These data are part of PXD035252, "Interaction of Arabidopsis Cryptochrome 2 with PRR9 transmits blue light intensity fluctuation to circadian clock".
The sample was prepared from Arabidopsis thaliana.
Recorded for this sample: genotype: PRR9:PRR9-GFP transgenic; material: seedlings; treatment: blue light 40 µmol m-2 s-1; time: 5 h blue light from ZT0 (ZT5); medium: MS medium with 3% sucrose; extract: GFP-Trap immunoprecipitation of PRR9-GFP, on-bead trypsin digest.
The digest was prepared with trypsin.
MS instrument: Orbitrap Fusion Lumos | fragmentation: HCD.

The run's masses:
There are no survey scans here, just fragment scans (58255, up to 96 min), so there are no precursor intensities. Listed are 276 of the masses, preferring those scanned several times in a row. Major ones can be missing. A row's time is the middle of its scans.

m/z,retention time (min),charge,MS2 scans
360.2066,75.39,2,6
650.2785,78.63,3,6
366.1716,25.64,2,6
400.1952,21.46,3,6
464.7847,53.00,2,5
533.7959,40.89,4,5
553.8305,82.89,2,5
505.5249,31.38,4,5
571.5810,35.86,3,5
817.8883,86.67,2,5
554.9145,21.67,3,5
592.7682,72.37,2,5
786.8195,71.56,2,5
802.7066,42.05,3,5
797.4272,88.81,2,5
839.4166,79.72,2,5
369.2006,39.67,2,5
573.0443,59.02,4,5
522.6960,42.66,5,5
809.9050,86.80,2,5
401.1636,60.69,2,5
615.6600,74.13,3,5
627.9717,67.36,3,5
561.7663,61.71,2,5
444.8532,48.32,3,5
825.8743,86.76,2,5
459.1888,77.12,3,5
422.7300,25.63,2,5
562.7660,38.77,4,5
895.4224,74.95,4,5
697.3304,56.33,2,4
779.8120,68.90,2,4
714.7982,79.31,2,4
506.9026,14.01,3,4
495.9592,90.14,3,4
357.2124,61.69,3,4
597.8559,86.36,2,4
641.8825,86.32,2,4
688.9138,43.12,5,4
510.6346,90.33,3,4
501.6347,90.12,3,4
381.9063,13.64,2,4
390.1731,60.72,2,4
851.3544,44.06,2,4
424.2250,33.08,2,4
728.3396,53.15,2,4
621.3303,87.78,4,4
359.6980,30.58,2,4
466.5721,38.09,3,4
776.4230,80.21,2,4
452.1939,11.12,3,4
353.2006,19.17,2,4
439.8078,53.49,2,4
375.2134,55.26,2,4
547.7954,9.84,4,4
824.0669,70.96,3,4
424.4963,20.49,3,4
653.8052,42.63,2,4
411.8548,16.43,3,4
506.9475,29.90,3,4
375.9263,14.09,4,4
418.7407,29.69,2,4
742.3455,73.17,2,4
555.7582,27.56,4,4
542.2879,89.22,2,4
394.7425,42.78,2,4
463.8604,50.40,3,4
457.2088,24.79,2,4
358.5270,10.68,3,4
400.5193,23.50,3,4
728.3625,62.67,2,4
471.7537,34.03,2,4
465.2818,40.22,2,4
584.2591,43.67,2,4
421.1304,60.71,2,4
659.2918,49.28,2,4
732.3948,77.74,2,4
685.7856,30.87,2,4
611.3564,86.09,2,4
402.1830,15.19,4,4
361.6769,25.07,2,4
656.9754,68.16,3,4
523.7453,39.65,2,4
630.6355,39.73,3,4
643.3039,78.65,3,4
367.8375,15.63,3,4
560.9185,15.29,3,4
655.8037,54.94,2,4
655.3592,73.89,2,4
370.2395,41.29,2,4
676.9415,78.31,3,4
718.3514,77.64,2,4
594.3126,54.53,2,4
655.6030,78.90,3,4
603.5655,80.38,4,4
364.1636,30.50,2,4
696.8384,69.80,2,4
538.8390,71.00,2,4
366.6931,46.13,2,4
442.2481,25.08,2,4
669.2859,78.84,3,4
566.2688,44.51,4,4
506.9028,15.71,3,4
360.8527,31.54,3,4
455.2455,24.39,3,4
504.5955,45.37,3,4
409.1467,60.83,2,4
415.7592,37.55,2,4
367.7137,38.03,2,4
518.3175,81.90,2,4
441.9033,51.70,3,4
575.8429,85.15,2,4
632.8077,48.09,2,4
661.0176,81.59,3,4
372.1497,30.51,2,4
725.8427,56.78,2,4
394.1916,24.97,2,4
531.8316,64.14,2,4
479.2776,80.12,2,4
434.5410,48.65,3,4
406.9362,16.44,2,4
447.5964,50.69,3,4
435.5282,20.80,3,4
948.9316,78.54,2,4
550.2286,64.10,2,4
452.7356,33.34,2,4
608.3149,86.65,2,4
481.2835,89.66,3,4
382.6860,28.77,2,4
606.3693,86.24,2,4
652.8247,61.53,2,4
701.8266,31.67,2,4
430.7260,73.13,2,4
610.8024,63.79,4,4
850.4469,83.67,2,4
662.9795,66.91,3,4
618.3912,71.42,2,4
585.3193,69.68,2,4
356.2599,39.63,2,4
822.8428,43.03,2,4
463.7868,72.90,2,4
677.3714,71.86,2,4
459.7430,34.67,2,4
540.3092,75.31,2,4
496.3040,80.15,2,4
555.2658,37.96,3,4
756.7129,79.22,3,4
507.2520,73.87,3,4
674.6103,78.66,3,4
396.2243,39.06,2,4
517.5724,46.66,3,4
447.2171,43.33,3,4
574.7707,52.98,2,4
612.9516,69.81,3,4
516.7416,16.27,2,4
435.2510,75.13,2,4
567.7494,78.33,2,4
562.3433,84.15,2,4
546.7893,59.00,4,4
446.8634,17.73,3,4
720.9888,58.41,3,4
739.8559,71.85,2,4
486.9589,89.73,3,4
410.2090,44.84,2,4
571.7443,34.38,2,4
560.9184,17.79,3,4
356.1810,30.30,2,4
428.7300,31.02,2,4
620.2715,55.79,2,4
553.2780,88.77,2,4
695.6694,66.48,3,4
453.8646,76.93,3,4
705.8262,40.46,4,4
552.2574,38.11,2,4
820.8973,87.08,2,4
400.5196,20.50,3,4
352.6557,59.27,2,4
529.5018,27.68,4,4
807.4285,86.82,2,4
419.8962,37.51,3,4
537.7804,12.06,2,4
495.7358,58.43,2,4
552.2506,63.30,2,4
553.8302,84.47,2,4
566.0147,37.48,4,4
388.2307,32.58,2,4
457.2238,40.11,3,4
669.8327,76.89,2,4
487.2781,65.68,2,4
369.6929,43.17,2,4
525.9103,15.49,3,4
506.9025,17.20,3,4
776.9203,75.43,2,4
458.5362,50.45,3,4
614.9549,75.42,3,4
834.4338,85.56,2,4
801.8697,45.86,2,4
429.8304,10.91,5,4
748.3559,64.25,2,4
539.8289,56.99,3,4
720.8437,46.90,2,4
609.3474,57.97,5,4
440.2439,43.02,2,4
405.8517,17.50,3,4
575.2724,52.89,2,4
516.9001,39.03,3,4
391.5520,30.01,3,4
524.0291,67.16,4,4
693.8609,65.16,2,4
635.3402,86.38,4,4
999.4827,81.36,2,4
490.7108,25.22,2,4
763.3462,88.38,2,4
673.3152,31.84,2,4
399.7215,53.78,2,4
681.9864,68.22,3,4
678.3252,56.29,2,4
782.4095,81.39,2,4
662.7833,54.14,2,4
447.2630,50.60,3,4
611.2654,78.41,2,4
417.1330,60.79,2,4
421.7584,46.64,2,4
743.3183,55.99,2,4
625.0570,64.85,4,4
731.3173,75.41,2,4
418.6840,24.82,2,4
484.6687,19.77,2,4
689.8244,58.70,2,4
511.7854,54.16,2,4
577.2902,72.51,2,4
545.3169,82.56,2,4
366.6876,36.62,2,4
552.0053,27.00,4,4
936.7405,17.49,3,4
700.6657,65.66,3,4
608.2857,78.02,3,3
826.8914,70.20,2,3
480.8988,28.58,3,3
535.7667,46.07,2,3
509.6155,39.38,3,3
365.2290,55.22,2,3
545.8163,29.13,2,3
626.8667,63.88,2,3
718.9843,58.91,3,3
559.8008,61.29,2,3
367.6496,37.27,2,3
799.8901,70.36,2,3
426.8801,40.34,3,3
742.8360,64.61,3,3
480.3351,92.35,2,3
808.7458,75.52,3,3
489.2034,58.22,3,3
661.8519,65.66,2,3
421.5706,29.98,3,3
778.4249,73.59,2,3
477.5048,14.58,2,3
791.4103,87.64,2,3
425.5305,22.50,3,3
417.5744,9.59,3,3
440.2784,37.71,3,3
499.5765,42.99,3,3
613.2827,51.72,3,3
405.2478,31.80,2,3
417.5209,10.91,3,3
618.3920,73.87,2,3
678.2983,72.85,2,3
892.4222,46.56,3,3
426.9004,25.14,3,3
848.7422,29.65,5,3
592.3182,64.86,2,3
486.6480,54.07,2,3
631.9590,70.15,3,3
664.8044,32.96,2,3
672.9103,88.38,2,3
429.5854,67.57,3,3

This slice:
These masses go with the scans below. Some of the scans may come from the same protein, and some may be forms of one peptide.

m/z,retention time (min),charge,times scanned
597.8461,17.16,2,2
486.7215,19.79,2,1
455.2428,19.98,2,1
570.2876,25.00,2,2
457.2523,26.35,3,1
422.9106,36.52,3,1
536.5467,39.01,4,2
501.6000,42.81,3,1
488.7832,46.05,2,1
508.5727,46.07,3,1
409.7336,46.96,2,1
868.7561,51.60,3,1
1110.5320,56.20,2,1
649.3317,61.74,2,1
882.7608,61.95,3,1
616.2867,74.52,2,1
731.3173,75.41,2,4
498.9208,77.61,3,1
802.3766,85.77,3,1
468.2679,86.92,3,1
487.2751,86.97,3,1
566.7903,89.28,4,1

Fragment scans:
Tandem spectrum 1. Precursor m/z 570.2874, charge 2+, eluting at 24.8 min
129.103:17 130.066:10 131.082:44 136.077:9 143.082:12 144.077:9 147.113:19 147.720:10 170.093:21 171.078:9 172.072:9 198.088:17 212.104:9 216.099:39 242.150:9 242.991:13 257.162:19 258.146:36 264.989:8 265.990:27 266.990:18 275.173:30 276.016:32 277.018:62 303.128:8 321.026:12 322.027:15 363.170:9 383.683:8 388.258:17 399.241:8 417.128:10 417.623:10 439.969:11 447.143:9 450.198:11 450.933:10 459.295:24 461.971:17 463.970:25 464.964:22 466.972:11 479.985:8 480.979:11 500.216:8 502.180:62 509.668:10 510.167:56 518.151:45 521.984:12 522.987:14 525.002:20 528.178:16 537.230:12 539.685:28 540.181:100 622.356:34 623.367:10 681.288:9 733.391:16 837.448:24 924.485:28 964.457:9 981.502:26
Annotated peaks:
147.113,y1
275.173,y2
388.258,y3
459.295,y4
622.356,y5
837.448,y7
924.485,y8
981.502,y9
216.099,b2
303.128,b3
681.288,b6
129.103,y1-H2O
257.162,y2-H2O
258.146,y2-NH3
733.391,y6-NH3
198.088,b2-H2O
500.216,b5-H2O
131.082,a1
363.170,internal QYA
450.198,internal SQYA
136.077,imm. Y
Putative peptide: [+57.0215]-TGSSQYAIQK
Match probability: 0.85

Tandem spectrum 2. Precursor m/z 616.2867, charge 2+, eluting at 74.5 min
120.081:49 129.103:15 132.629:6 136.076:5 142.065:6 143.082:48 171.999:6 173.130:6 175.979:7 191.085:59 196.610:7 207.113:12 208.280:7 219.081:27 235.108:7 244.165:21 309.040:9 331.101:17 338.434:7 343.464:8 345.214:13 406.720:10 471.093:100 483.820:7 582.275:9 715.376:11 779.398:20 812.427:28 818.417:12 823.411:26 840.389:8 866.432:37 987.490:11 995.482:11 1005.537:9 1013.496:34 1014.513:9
Annotated peaks:
244.165,y2
345.214,y3
779.398,y7
866.432,y8
1013.496,y9
219.081,b2
129.103,y1-H2O
995.482,y9-H2O
191.085,a2
120.081,imm. F
Putative peptide: SMFSGFTETPK
Match probability: 0.99

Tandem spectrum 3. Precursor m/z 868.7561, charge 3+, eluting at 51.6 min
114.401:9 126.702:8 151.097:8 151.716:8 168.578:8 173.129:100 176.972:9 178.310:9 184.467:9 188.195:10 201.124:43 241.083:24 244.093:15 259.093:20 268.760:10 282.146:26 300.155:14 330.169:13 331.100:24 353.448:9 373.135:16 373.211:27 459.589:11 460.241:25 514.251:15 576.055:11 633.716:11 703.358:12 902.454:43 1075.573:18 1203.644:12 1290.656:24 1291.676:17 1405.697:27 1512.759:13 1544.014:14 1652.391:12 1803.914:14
Annotated peaks:
373.211,y3
460.241,y4
1075.573,y10
1203.644,y12
1290.656,y13
1405.697,y14
703.358,y14^2+
1803.914,y18
902.454,y18^2+
201.124,b2
330.169,b3
173.129,a2
241.083,internal EE-H2O
244.093,internal EN
259.093,internal EE
282.146,internal PTT-H2O
300.155,internal PTT
514.251,internal PTTVD
Putative peptide: SIEEENVPTTVDSGAADTTVKSPEK
Match probability: 0.90

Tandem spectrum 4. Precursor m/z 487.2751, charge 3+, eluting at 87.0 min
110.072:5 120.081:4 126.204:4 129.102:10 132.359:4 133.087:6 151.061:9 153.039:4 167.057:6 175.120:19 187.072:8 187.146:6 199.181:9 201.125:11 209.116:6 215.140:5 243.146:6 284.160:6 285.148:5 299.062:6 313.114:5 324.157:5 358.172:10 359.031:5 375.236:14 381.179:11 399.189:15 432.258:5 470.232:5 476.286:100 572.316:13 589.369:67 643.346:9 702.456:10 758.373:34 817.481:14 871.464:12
Annotated peaks:
175.120,y1
375.236,y3
476.286,y4
589.369,y5
702.456,y6
817.481,y7
243.146,b2
358.172,b3
643.346,b6
758.373,b7
871.464,b8
187.072,internal AD
187.146,internal TI-CO
201.125,internal SI
215.140,internal TI
Putative peptide: [+57.0215]-GKDTIADIITSIR
Match probability: 0.70

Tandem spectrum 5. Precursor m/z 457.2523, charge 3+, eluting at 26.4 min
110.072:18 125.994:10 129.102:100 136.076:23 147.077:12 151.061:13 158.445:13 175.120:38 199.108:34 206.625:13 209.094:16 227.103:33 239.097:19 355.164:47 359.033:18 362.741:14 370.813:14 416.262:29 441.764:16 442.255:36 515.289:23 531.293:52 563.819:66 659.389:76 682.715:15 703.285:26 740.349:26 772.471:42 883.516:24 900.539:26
Annotated peaks:
175.120,y1
416.262,y3
531.293,y4
659.389,y5
772.471,y6
900.539,y7
515.289,y8^2+
563.819,y9^2+
883.516,y7-NH3
441.764,y7-H2O^2+
442.255,y7-NH3^2+
227.103,b2-NH3
355.164,internal PEQ
Putative peptide: KDPEQIKDQIR
Match probability: 0.99

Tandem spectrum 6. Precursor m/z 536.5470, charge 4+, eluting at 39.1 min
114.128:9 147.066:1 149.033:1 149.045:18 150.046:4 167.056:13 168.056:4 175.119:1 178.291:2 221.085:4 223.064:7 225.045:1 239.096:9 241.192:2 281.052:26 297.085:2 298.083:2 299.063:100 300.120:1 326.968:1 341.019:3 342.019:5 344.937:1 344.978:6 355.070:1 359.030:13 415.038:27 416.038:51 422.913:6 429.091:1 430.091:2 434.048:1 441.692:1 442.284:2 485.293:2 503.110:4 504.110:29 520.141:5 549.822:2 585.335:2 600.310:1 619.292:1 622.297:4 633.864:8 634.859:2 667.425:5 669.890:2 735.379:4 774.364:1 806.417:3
Annotated peaks:
175.119,y1
442.284,y4
667.425,y6
485.293,y9^2+
549.822,y10^2+
585.335,y11^2+
633.864,y12^2+
422.913,y12^3+
622.297,b5
735.379,b6
806.417,b7
600.310,b17^3+
Putative peptide: NLH[+57.0215]EALAAPAESSKPKPGIR
Match probability: 0.15
Other contenders: [+57.0215]-NLHEALAAPAESSKPKPGIR (0.15)
Same sequence; the site is what is uncertain.

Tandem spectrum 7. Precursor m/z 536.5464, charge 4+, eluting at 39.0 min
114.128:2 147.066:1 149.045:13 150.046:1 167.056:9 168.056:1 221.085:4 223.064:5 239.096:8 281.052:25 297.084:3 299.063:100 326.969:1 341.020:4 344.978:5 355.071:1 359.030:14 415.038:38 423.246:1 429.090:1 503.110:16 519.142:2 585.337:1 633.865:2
Annotated peaks:
585.337,y11^2+
633.865,y12^2+
Putative peptide: [+57.0215]-NLHEALAAPAESSKPKPGIR
Match probability: 0.15
Other contenders: NLH[+57.0215]EALAAPAESSKPKPGIR (0.10)
Same sequence; the site is what is uncertain.

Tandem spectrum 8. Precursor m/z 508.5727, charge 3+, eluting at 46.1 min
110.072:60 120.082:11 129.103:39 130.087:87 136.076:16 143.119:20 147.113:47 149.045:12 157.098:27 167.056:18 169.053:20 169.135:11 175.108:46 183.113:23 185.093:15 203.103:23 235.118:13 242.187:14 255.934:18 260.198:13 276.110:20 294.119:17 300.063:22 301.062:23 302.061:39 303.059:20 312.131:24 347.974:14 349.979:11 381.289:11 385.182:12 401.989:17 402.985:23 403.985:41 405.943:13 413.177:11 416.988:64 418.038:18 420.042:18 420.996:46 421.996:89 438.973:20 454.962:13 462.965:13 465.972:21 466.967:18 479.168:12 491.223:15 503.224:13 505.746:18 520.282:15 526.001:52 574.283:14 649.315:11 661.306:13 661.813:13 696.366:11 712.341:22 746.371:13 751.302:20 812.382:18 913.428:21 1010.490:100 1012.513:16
Annotated peaks:
147.113,y1
260.198,y2
520.282,y4
649.315,y5
812.382,y6
913.428,y7
1010.490,y8
505.746,y8^2+
574.283,y9^2+
661.306,y11^2+
203.103,b2
129.103,y1-H2O
130.087,y1-NH3
242.187,y2-H2O
185.093,b2-H2O
175.108,a2
294.119,internal SSH-H2O
312.131,internal SSH
413.177,internal TSSH
751.302,internal PTYEEM
110.072,imm. H
136.076,imm. Y
661.813,y11^2+ iso1
Putative peptide: TTSSHPTYEEMIK
Match probability: 0.99

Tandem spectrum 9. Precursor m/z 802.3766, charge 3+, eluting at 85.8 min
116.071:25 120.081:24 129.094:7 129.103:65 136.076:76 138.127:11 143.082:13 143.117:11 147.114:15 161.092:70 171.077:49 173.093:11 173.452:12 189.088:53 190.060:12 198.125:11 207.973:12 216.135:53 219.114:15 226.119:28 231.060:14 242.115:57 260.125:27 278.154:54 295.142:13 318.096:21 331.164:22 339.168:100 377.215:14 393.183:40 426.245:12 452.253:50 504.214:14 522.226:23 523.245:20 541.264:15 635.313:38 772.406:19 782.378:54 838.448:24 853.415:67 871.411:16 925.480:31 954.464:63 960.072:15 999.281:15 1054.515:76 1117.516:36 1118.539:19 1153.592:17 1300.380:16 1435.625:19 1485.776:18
Annotated peaks:
147.114,y1
278.154,y2
393.183,y3
522.226,y4
635.313,y5
782.378,y6
853.415,y7
954.464,y8
189.088,b2
260.125,b3
331.164,b4
129.103,y1-H2O
504.214,y4-H2O
171.077,b2-H2O
242.115,b3-H2O
161.092,a2
143.082,internal AA
173.093,internal TA
198.125,internal PQ-CO
216.135,internal SK
219.114,internal AF
226.119,internal PQ
231.060,internal DD
318.096,internal DDS
541.264,internal PQSID
120.081,imm. F
136.076,imm. Y
Putative peptide: TSAASKPQSIDDSYTAFLEDMK
Match probability: 0.99

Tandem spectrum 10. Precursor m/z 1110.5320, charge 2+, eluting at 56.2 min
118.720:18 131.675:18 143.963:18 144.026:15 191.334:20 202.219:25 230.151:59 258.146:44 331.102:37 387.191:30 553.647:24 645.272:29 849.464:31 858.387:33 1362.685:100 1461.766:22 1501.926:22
Annotated peaks:
1362.685,y14
1461.766,y15
258.146,b2
387.191,b3
645.272,b5
858.387,b7
230.151,a2
Putative peptide: [+57.0215]-SIEEENVPTTVDSGAADTTVK
Match probability: 0.35

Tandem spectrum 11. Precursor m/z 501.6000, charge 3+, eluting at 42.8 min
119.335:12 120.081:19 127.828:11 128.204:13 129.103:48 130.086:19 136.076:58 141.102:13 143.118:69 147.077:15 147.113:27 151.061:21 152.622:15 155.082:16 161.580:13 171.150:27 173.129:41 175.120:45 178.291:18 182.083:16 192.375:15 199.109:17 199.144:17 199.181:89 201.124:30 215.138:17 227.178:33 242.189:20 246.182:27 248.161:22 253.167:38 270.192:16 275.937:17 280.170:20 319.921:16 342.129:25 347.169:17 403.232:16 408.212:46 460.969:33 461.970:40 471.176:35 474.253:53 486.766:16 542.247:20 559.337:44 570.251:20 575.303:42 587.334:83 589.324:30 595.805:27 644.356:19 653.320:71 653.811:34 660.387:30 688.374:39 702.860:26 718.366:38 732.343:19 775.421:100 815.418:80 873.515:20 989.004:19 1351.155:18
Annotated peaks:
147.113,y1
246.182,y2
173.129,y3^2+
589.324,y5
718.366,y6
815.418,y7
408.212,y7^2+
270.192,b2
587.334,b5
688.374,b6
129.103,y1-H2O
130.086,y1-NH3
253.167,b2-NH3
175.120,b3-H2O^2+
559.337,a5
660.387,a6
342.129,internal PED
471.176,internal PEDE
136.076,imm. Y
Putative peptide: IRPGYTPEDEVVK
Match probability: 0.99

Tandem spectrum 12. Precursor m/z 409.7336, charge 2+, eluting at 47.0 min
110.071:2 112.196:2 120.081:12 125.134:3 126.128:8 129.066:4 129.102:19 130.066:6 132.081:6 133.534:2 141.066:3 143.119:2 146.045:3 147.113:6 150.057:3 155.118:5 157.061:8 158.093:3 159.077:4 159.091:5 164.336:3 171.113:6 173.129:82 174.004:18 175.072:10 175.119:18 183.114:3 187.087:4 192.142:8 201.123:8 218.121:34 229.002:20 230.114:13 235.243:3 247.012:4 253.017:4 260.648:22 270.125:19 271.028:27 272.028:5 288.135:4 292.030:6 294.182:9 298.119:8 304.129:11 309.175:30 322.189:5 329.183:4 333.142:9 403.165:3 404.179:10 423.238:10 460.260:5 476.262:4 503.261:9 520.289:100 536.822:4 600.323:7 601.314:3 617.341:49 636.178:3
Annotated peaks:
175.119,y1
322.189,y2
423.238,y3
520.289,y4
260.648,y4^2+
617.341,y5
309.175,y5^2+
201.123,b2
158.093,y1-NH3
503.261,y4-NH3
183.114,b2-H2O
173.129,a2
120.081,imm. F
Putative peptide: SLPPTFR isolated at M+1
Match probability: 0.98

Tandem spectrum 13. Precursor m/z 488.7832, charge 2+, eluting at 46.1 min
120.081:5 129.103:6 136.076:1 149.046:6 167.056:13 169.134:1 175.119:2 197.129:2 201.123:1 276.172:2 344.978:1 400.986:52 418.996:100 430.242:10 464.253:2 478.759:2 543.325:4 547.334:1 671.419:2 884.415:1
Annotated peaks:
175.119,y1
430.242,y4
543.325,y5
671.419,y6
120.081,imm. F
Putative peptide: ASFKIPSAR
Match probability: 0.90

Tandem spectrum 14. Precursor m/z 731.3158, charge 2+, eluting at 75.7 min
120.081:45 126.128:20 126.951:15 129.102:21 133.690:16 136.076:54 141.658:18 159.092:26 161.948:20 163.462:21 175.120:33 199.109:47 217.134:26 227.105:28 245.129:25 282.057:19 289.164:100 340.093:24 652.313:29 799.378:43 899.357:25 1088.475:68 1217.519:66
Annotated peaks:
175.120,y1
289.164,y2
652.313,y5
799.378,y6
1088.475,y9
1217.519,y10
245.129,b2
217.134,a2
199.109,internal PE-CO
227.105,internal PE
120.081,imm. F
Putative peptide: FPESSDFTFDNR
Match probability: 0.99

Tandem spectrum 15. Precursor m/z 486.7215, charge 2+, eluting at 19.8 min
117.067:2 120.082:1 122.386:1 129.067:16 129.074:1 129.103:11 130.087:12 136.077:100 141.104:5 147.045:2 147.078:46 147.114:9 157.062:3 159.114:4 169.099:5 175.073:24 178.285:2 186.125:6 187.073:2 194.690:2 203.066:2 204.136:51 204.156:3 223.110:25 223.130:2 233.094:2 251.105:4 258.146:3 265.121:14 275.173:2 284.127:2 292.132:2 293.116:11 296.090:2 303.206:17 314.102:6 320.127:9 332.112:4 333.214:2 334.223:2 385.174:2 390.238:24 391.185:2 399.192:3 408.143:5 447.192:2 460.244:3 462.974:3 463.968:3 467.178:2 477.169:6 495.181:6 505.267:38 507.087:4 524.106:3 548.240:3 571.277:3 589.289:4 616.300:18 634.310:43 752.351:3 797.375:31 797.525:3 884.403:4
Annotated peaks: no ion series assigned
Putative peptide: no reliable match

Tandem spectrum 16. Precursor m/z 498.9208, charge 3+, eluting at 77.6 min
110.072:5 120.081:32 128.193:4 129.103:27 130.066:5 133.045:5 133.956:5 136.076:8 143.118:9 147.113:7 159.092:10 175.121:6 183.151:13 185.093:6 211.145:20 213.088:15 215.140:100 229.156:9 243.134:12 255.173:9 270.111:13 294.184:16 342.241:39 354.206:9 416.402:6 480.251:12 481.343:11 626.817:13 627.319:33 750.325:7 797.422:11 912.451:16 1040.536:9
Annotated peaks:
147.113,y1
294.184,y2
480.251,y4
627.319,y5
797.422,y7
912.451,y8
1040.536,y9
626.817,y11^2+
243.134,b2
129.103,y1-H2O
215.140,a2
185.093,internal PD-CO
213.088,internal PD
120.081,imm. F
Putative peptide: IEPDKDGLFGEFK
Match probability: 0.99

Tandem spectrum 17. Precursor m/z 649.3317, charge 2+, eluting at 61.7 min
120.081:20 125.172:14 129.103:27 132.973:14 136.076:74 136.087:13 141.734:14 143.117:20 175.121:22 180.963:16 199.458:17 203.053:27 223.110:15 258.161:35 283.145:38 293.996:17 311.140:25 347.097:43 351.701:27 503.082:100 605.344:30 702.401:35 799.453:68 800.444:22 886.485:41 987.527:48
Annotated peaks:
175.121,y1
605.344,y5
702.401,y6
351.701,y6^2+
799.453,y7
886.485,y8
987.527,y9
311.140,b2
283.145,a2
120.081,imm. F
136.076,imm. Y
Putative peptide: YFTSPPPVYAR
Match probability: 0.99

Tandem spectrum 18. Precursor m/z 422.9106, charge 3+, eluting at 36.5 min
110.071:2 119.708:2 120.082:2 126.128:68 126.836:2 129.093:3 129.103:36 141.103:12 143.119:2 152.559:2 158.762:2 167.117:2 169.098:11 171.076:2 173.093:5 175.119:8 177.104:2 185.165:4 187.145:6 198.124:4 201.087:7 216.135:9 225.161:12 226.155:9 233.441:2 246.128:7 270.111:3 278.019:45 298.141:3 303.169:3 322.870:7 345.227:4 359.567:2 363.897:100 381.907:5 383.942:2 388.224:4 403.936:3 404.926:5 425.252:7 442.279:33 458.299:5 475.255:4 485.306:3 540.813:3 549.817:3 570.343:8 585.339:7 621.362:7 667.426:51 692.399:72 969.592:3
Annotated peaks:
175.119,y1
345.227,y3
442.279,y4
667.426,y6
969.592,y9
549.817,y10^2+
585.339,y11^2+
169.098,b2
298.141,b3
425.252,y4-NH3
540.813,y10-H2O^2+
141.103,a2
303.169,internal SSK
Putative peptide: PAESSKPKPGIR
Match probability: 0.99

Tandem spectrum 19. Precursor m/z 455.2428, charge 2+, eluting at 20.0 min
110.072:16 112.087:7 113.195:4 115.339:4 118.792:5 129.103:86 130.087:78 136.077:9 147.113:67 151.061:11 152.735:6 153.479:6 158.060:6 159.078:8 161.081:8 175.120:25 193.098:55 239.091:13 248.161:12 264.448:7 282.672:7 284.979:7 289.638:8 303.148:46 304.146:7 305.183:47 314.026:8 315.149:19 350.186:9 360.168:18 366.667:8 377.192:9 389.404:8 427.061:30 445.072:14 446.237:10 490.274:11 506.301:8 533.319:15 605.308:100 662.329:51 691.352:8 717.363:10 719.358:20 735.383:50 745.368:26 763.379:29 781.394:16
Annotated peaks:
147.113,y1
248.161,y2
305.183,y3
377.192,b2
490.274,b3
605.308,b4
662.329,b5
763.379,b6
129.103,y1-H2O
130.087,y1-NH3
360.168,b2-NH3
745.368,b6-H2O
193.098,a1
735.383,a6
446.237,p-H2O^2+
159.078,internal GT
112.087,imm. R-NH3
136.077,imm. Y
Putative peptide: [+57.0215]-YRLDGTK
Match probability: 0.65

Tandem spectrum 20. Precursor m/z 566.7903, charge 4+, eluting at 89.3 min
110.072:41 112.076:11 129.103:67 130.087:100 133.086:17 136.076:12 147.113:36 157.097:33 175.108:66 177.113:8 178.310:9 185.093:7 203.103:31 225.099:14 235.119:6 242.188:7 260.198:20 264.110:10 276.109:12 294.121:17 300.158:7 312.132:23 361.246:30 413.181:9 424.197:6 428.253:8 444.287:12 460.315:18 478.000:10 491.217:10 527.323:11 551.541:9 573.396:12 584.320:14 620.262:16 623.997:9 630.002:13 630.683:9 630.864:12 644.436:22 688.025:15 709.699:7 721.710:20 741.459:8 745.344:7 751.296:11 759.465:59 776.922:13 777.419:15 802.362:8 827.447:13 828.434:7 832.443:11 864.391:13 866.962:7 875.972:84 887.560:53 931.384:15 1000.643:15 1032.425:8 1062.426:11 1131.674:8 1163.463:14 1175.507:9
Compared with scan 8, the neutral mass is about 740.44 Da heavier. Shared peaks include that scan's b2, y1 and y2. Moved by the same mass, divided by the ion's charge: scan 8's y8^2+ to 875.972 (y15^2+ here).
Annotated peaks:
147.113,y1
260.198,y2
361.246,y3
460.315,y4
573.396,y5
644.436,y6
759.465,y7
887.560,y8
444.287,y8^2+
1000.643,y9
1131.674,y10
630.864,y11^2+
776.922,y13^2+
827.447,y14^2+
875.972,y15^2+
584.320,y15^3+
630.002,y16^3+
688.025,y18^3+
721.710,y19^3+
203.103,b2
129.103,y1-H2O
130.087,y1-NH3
242.188,y2-H2O
741.459,y7-H2O
866.962,y15-H2O^2+
185.093,b2-H2O
802.362,b14-NH3^2+
175.108,a2
225.099,internal SH
235.119,internal HP
294.121,internal SSH-H2O
300.158,internal DAI
312.132,internal SSH
413.181,internal TSSH
428.253,internal IKDA
491.217,internal PTYE
620.262,internal PTYEE
751.296,internal PTYEEM
110.072,imm. H
136.076,imm. Y
777.419,y13^2+ iso1
Putative peptide: TTSSHPTYEEMIKDAIVTLK
Match probability: 0.99

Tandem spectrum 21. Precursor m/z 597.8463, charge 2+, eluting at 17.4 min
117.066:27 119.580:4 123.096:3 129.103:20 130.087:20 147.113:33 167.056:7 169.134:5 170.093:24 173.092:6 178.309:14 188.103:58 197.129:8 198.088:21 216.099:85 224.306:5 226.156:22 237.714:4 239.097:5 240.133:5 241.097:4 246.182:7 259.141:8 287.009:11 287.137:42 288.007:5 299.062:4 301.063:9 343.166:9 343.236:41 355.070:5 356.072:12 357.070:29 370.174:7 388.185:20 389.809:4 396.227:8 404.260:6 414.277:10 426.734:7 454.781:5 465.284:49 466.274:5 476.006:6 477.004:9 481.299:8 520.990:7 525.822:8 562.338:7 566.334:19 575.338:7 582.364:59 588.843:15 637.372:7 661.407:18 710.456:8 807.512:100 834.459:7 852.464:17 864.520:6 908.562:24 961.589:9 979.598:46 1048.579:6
Annotated peaks:
147.113,y1
246.182,y2
343.236,y3
414.277,y4
582.364,y6
710.456,y7
807.512,y8
404.260,y8^2+
908.562,y9
454.781,y9^2+
979.598,y10
525.822,y11^2+
216.099,b2
287.137,b3
388.185,b4
852.464,b9
426.734,b9^2+
1048.579,b11
129.103,y1-H2O
130.087,y1-NH3
961.589,y10-H2O
481.299,y10-H2O^2+
198.088,b2-H2O
370.174,b4-H2O
834.459,b9-H2O
117.066,a1
188.103,a2
259.141,a3
588.843,p-H2O^2+
169.134,internal PV-CO
173.092,internal AT
197.129,internal PV
226.156,internal PK
240.133,internal PAA
465.284,internal PKPAA
562.338,internal PKPAAP
Putative peptide: [+57.0215]-SAATPKPAAPVK
Match probability: 0.80

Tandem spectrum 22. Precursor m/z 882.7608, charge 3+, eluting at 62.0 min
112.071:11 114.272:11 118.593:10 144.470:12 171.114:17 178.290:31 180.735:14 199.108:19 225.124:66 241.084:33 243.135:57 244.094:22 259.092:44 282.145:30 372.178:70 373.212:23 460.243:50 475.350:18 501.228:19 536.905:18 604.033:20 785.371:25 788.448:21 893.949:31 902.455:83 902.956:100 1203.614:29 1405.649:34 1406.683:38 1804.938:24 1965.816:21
Relative to scan 3, this peptide measures about 42.01 Da heavier. Shared peaks include scan 3's y3, y4 and y18^2+. Moved by the same mass: scan 3's b2 to 243.135, b3 to 372.178.
Annotated peaks:
373.212,y3
460.243,y4
788.448,y7
1203.614,y12
902.455,y18^2+
243.135,b2
372.178,b3
501.228,b4
893.949,y18-NH3^2+
225.124,b2-H2O
171.114,internal PT-CO
199.108,internal PT
241.084,internal EE-H2O
244.094,internal EN
259.092,internal EE
902.956,y18^2+ iso1
Putative peptide: [+42.0106]-SIEEENVPTTVDSGAADTTVKSPEK
Match probability: 0.90

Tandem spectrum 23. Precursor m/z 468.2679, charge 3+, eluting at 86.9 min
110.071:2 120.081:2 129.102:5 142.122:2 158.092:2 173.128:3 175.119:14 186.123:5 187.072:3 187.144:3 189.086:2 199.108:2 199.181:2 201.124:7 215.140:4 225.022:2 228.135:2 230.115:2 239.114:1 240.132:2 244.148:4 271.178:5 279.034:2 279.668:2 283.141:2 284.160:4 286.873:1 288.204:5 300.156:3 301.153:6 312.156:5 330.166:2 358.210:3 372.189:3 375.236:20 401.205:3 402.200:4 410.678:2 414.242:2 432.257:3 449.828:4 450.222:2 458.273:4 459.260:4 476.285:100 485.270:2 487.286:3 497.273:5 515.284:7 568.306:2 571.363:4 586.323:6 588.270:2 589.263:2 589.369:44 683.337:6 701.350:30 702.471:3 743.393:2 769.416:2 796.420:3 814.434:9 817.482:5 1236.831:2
Annotated peaks:
175.119,y1
288.204,y2
375.236,y3
476.285,y4
589.369,y5
817.482,y7
186.123,b2
301.153,b3
402.200,b4
515.284,b5
586.323,b6
701.350,b7
814.434,b8
158.092,y1-NH3
271.178,y2-NH3
358.210,y3-NH3
458.273,y4-H2O
459.260,y4-NH3
571.363,y5-H2O
283.141,b3-H2O
497.273,b5-H2O
568.306,b6-H2O
683.337,b7-H2O
796.420,b8-H2O
487.286,a5
173.128,internal SI-CO
187.072,internal AD
187.144,internal TI-CO
189.086,internal TS
201.124,internal SI
215.140,internal TI
300.156,internal IAD
312.156,internal DTI-H2O
330.166,internal DTI
401.205,internal DTIA
Putative peptide: GKDTIADIITSIR
Match probability: 0.99

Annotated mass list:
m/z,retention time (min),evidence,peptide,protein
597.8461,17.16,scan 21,[+57.0215]-SAATPKPAAPVK (uncertain),"At2g30620, if the peptide is right"
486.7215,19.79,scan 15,unlabelled,-
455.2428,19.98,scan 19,[+57.0215]-YRLDGTK (uncertain),"RPS7A (or a close relative), if the peptide is right"
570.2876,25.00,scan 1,[+57.0215]-TGSSQYAIQK,At2g30620 (or a close relative)
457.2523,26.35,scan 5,KDPEQIKDQIR,ELF5
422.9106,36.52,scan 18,PAESSKPKPGIR,MBS2
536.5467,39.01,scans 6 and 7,NLH[+57.0215]EALAAPAESSKPKPGIR (only a guess),"MBS2, if the peptide is right"
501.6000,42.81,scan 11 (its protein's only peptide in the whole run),IRPGYTPEDEVVK,PYM (rests on one peptide)
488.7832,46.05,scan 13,ASFKIPSAR,At2g30620
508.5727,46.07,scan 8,TTSSHPTYEEMIK,At2g30620
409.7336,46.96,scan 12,SLPPTFR isolated at M+1,At2g30620
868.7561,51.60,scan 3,SIEEENVPTTVDSGAADTTVKSPEK,At2g30620
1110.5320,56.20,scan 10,[+57.0215]-SIEEENVPTTVDSGAADTTVK (only a guess),"At2g30620, if the peptide is right"
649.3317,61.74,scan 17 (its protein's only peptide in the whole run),YFTSPPPVYAR,hypothetical protein (A0A7G2DW37) (rests on one peptide)
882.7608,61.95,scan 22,[+42.0106]-SIEEENVPTTVDSGAADTTVKSPEK,At2g30620
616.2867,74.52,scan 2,SMFSGFTETPK,At5g64680
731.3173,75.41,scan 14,FPESSDFTFDNR,ELF5
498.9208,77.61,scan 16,IEPDKDGLFGEFK,At5g64680
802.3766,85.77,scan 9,TSAASKPQSIDDSYTAFLEDMK,ELF5
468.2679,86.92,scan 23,GKDTIADIITSIR,rps8
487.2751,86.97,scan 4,[+57.0215]-GKDTIADIITSIR (uncertain),"rps8, if the peptide is right"
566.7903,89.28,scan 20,TTSSHPTYEEMIKDAIVTLK,At2g30620

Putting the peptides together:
- Scans 1, 3, 8, 12, 13, 20 and 22: 6 peptides of Histone H1.2 (At2g30620, P26569). These scans cover residues 2-26, 58-77, 80-89, 97-103 and 124-132 of its 273 residues. 1 of the peptides could also come from a close relative. Scans 10 and 21 may belong here too.
- Scans 2 and 16: 2 peptides of Mediator-associated protein 2 (At5g64680, F4KF27). These scans cover residues 50-62 and 162-172 of its 211 residues.
- Scans 5, 9 and 14: 3 peptides of Protein EARLY FLOWERING 5 (ELF5, Q9LV14). These scans cover residues 43-53, 263-274 and 492-513 of its 520 residues.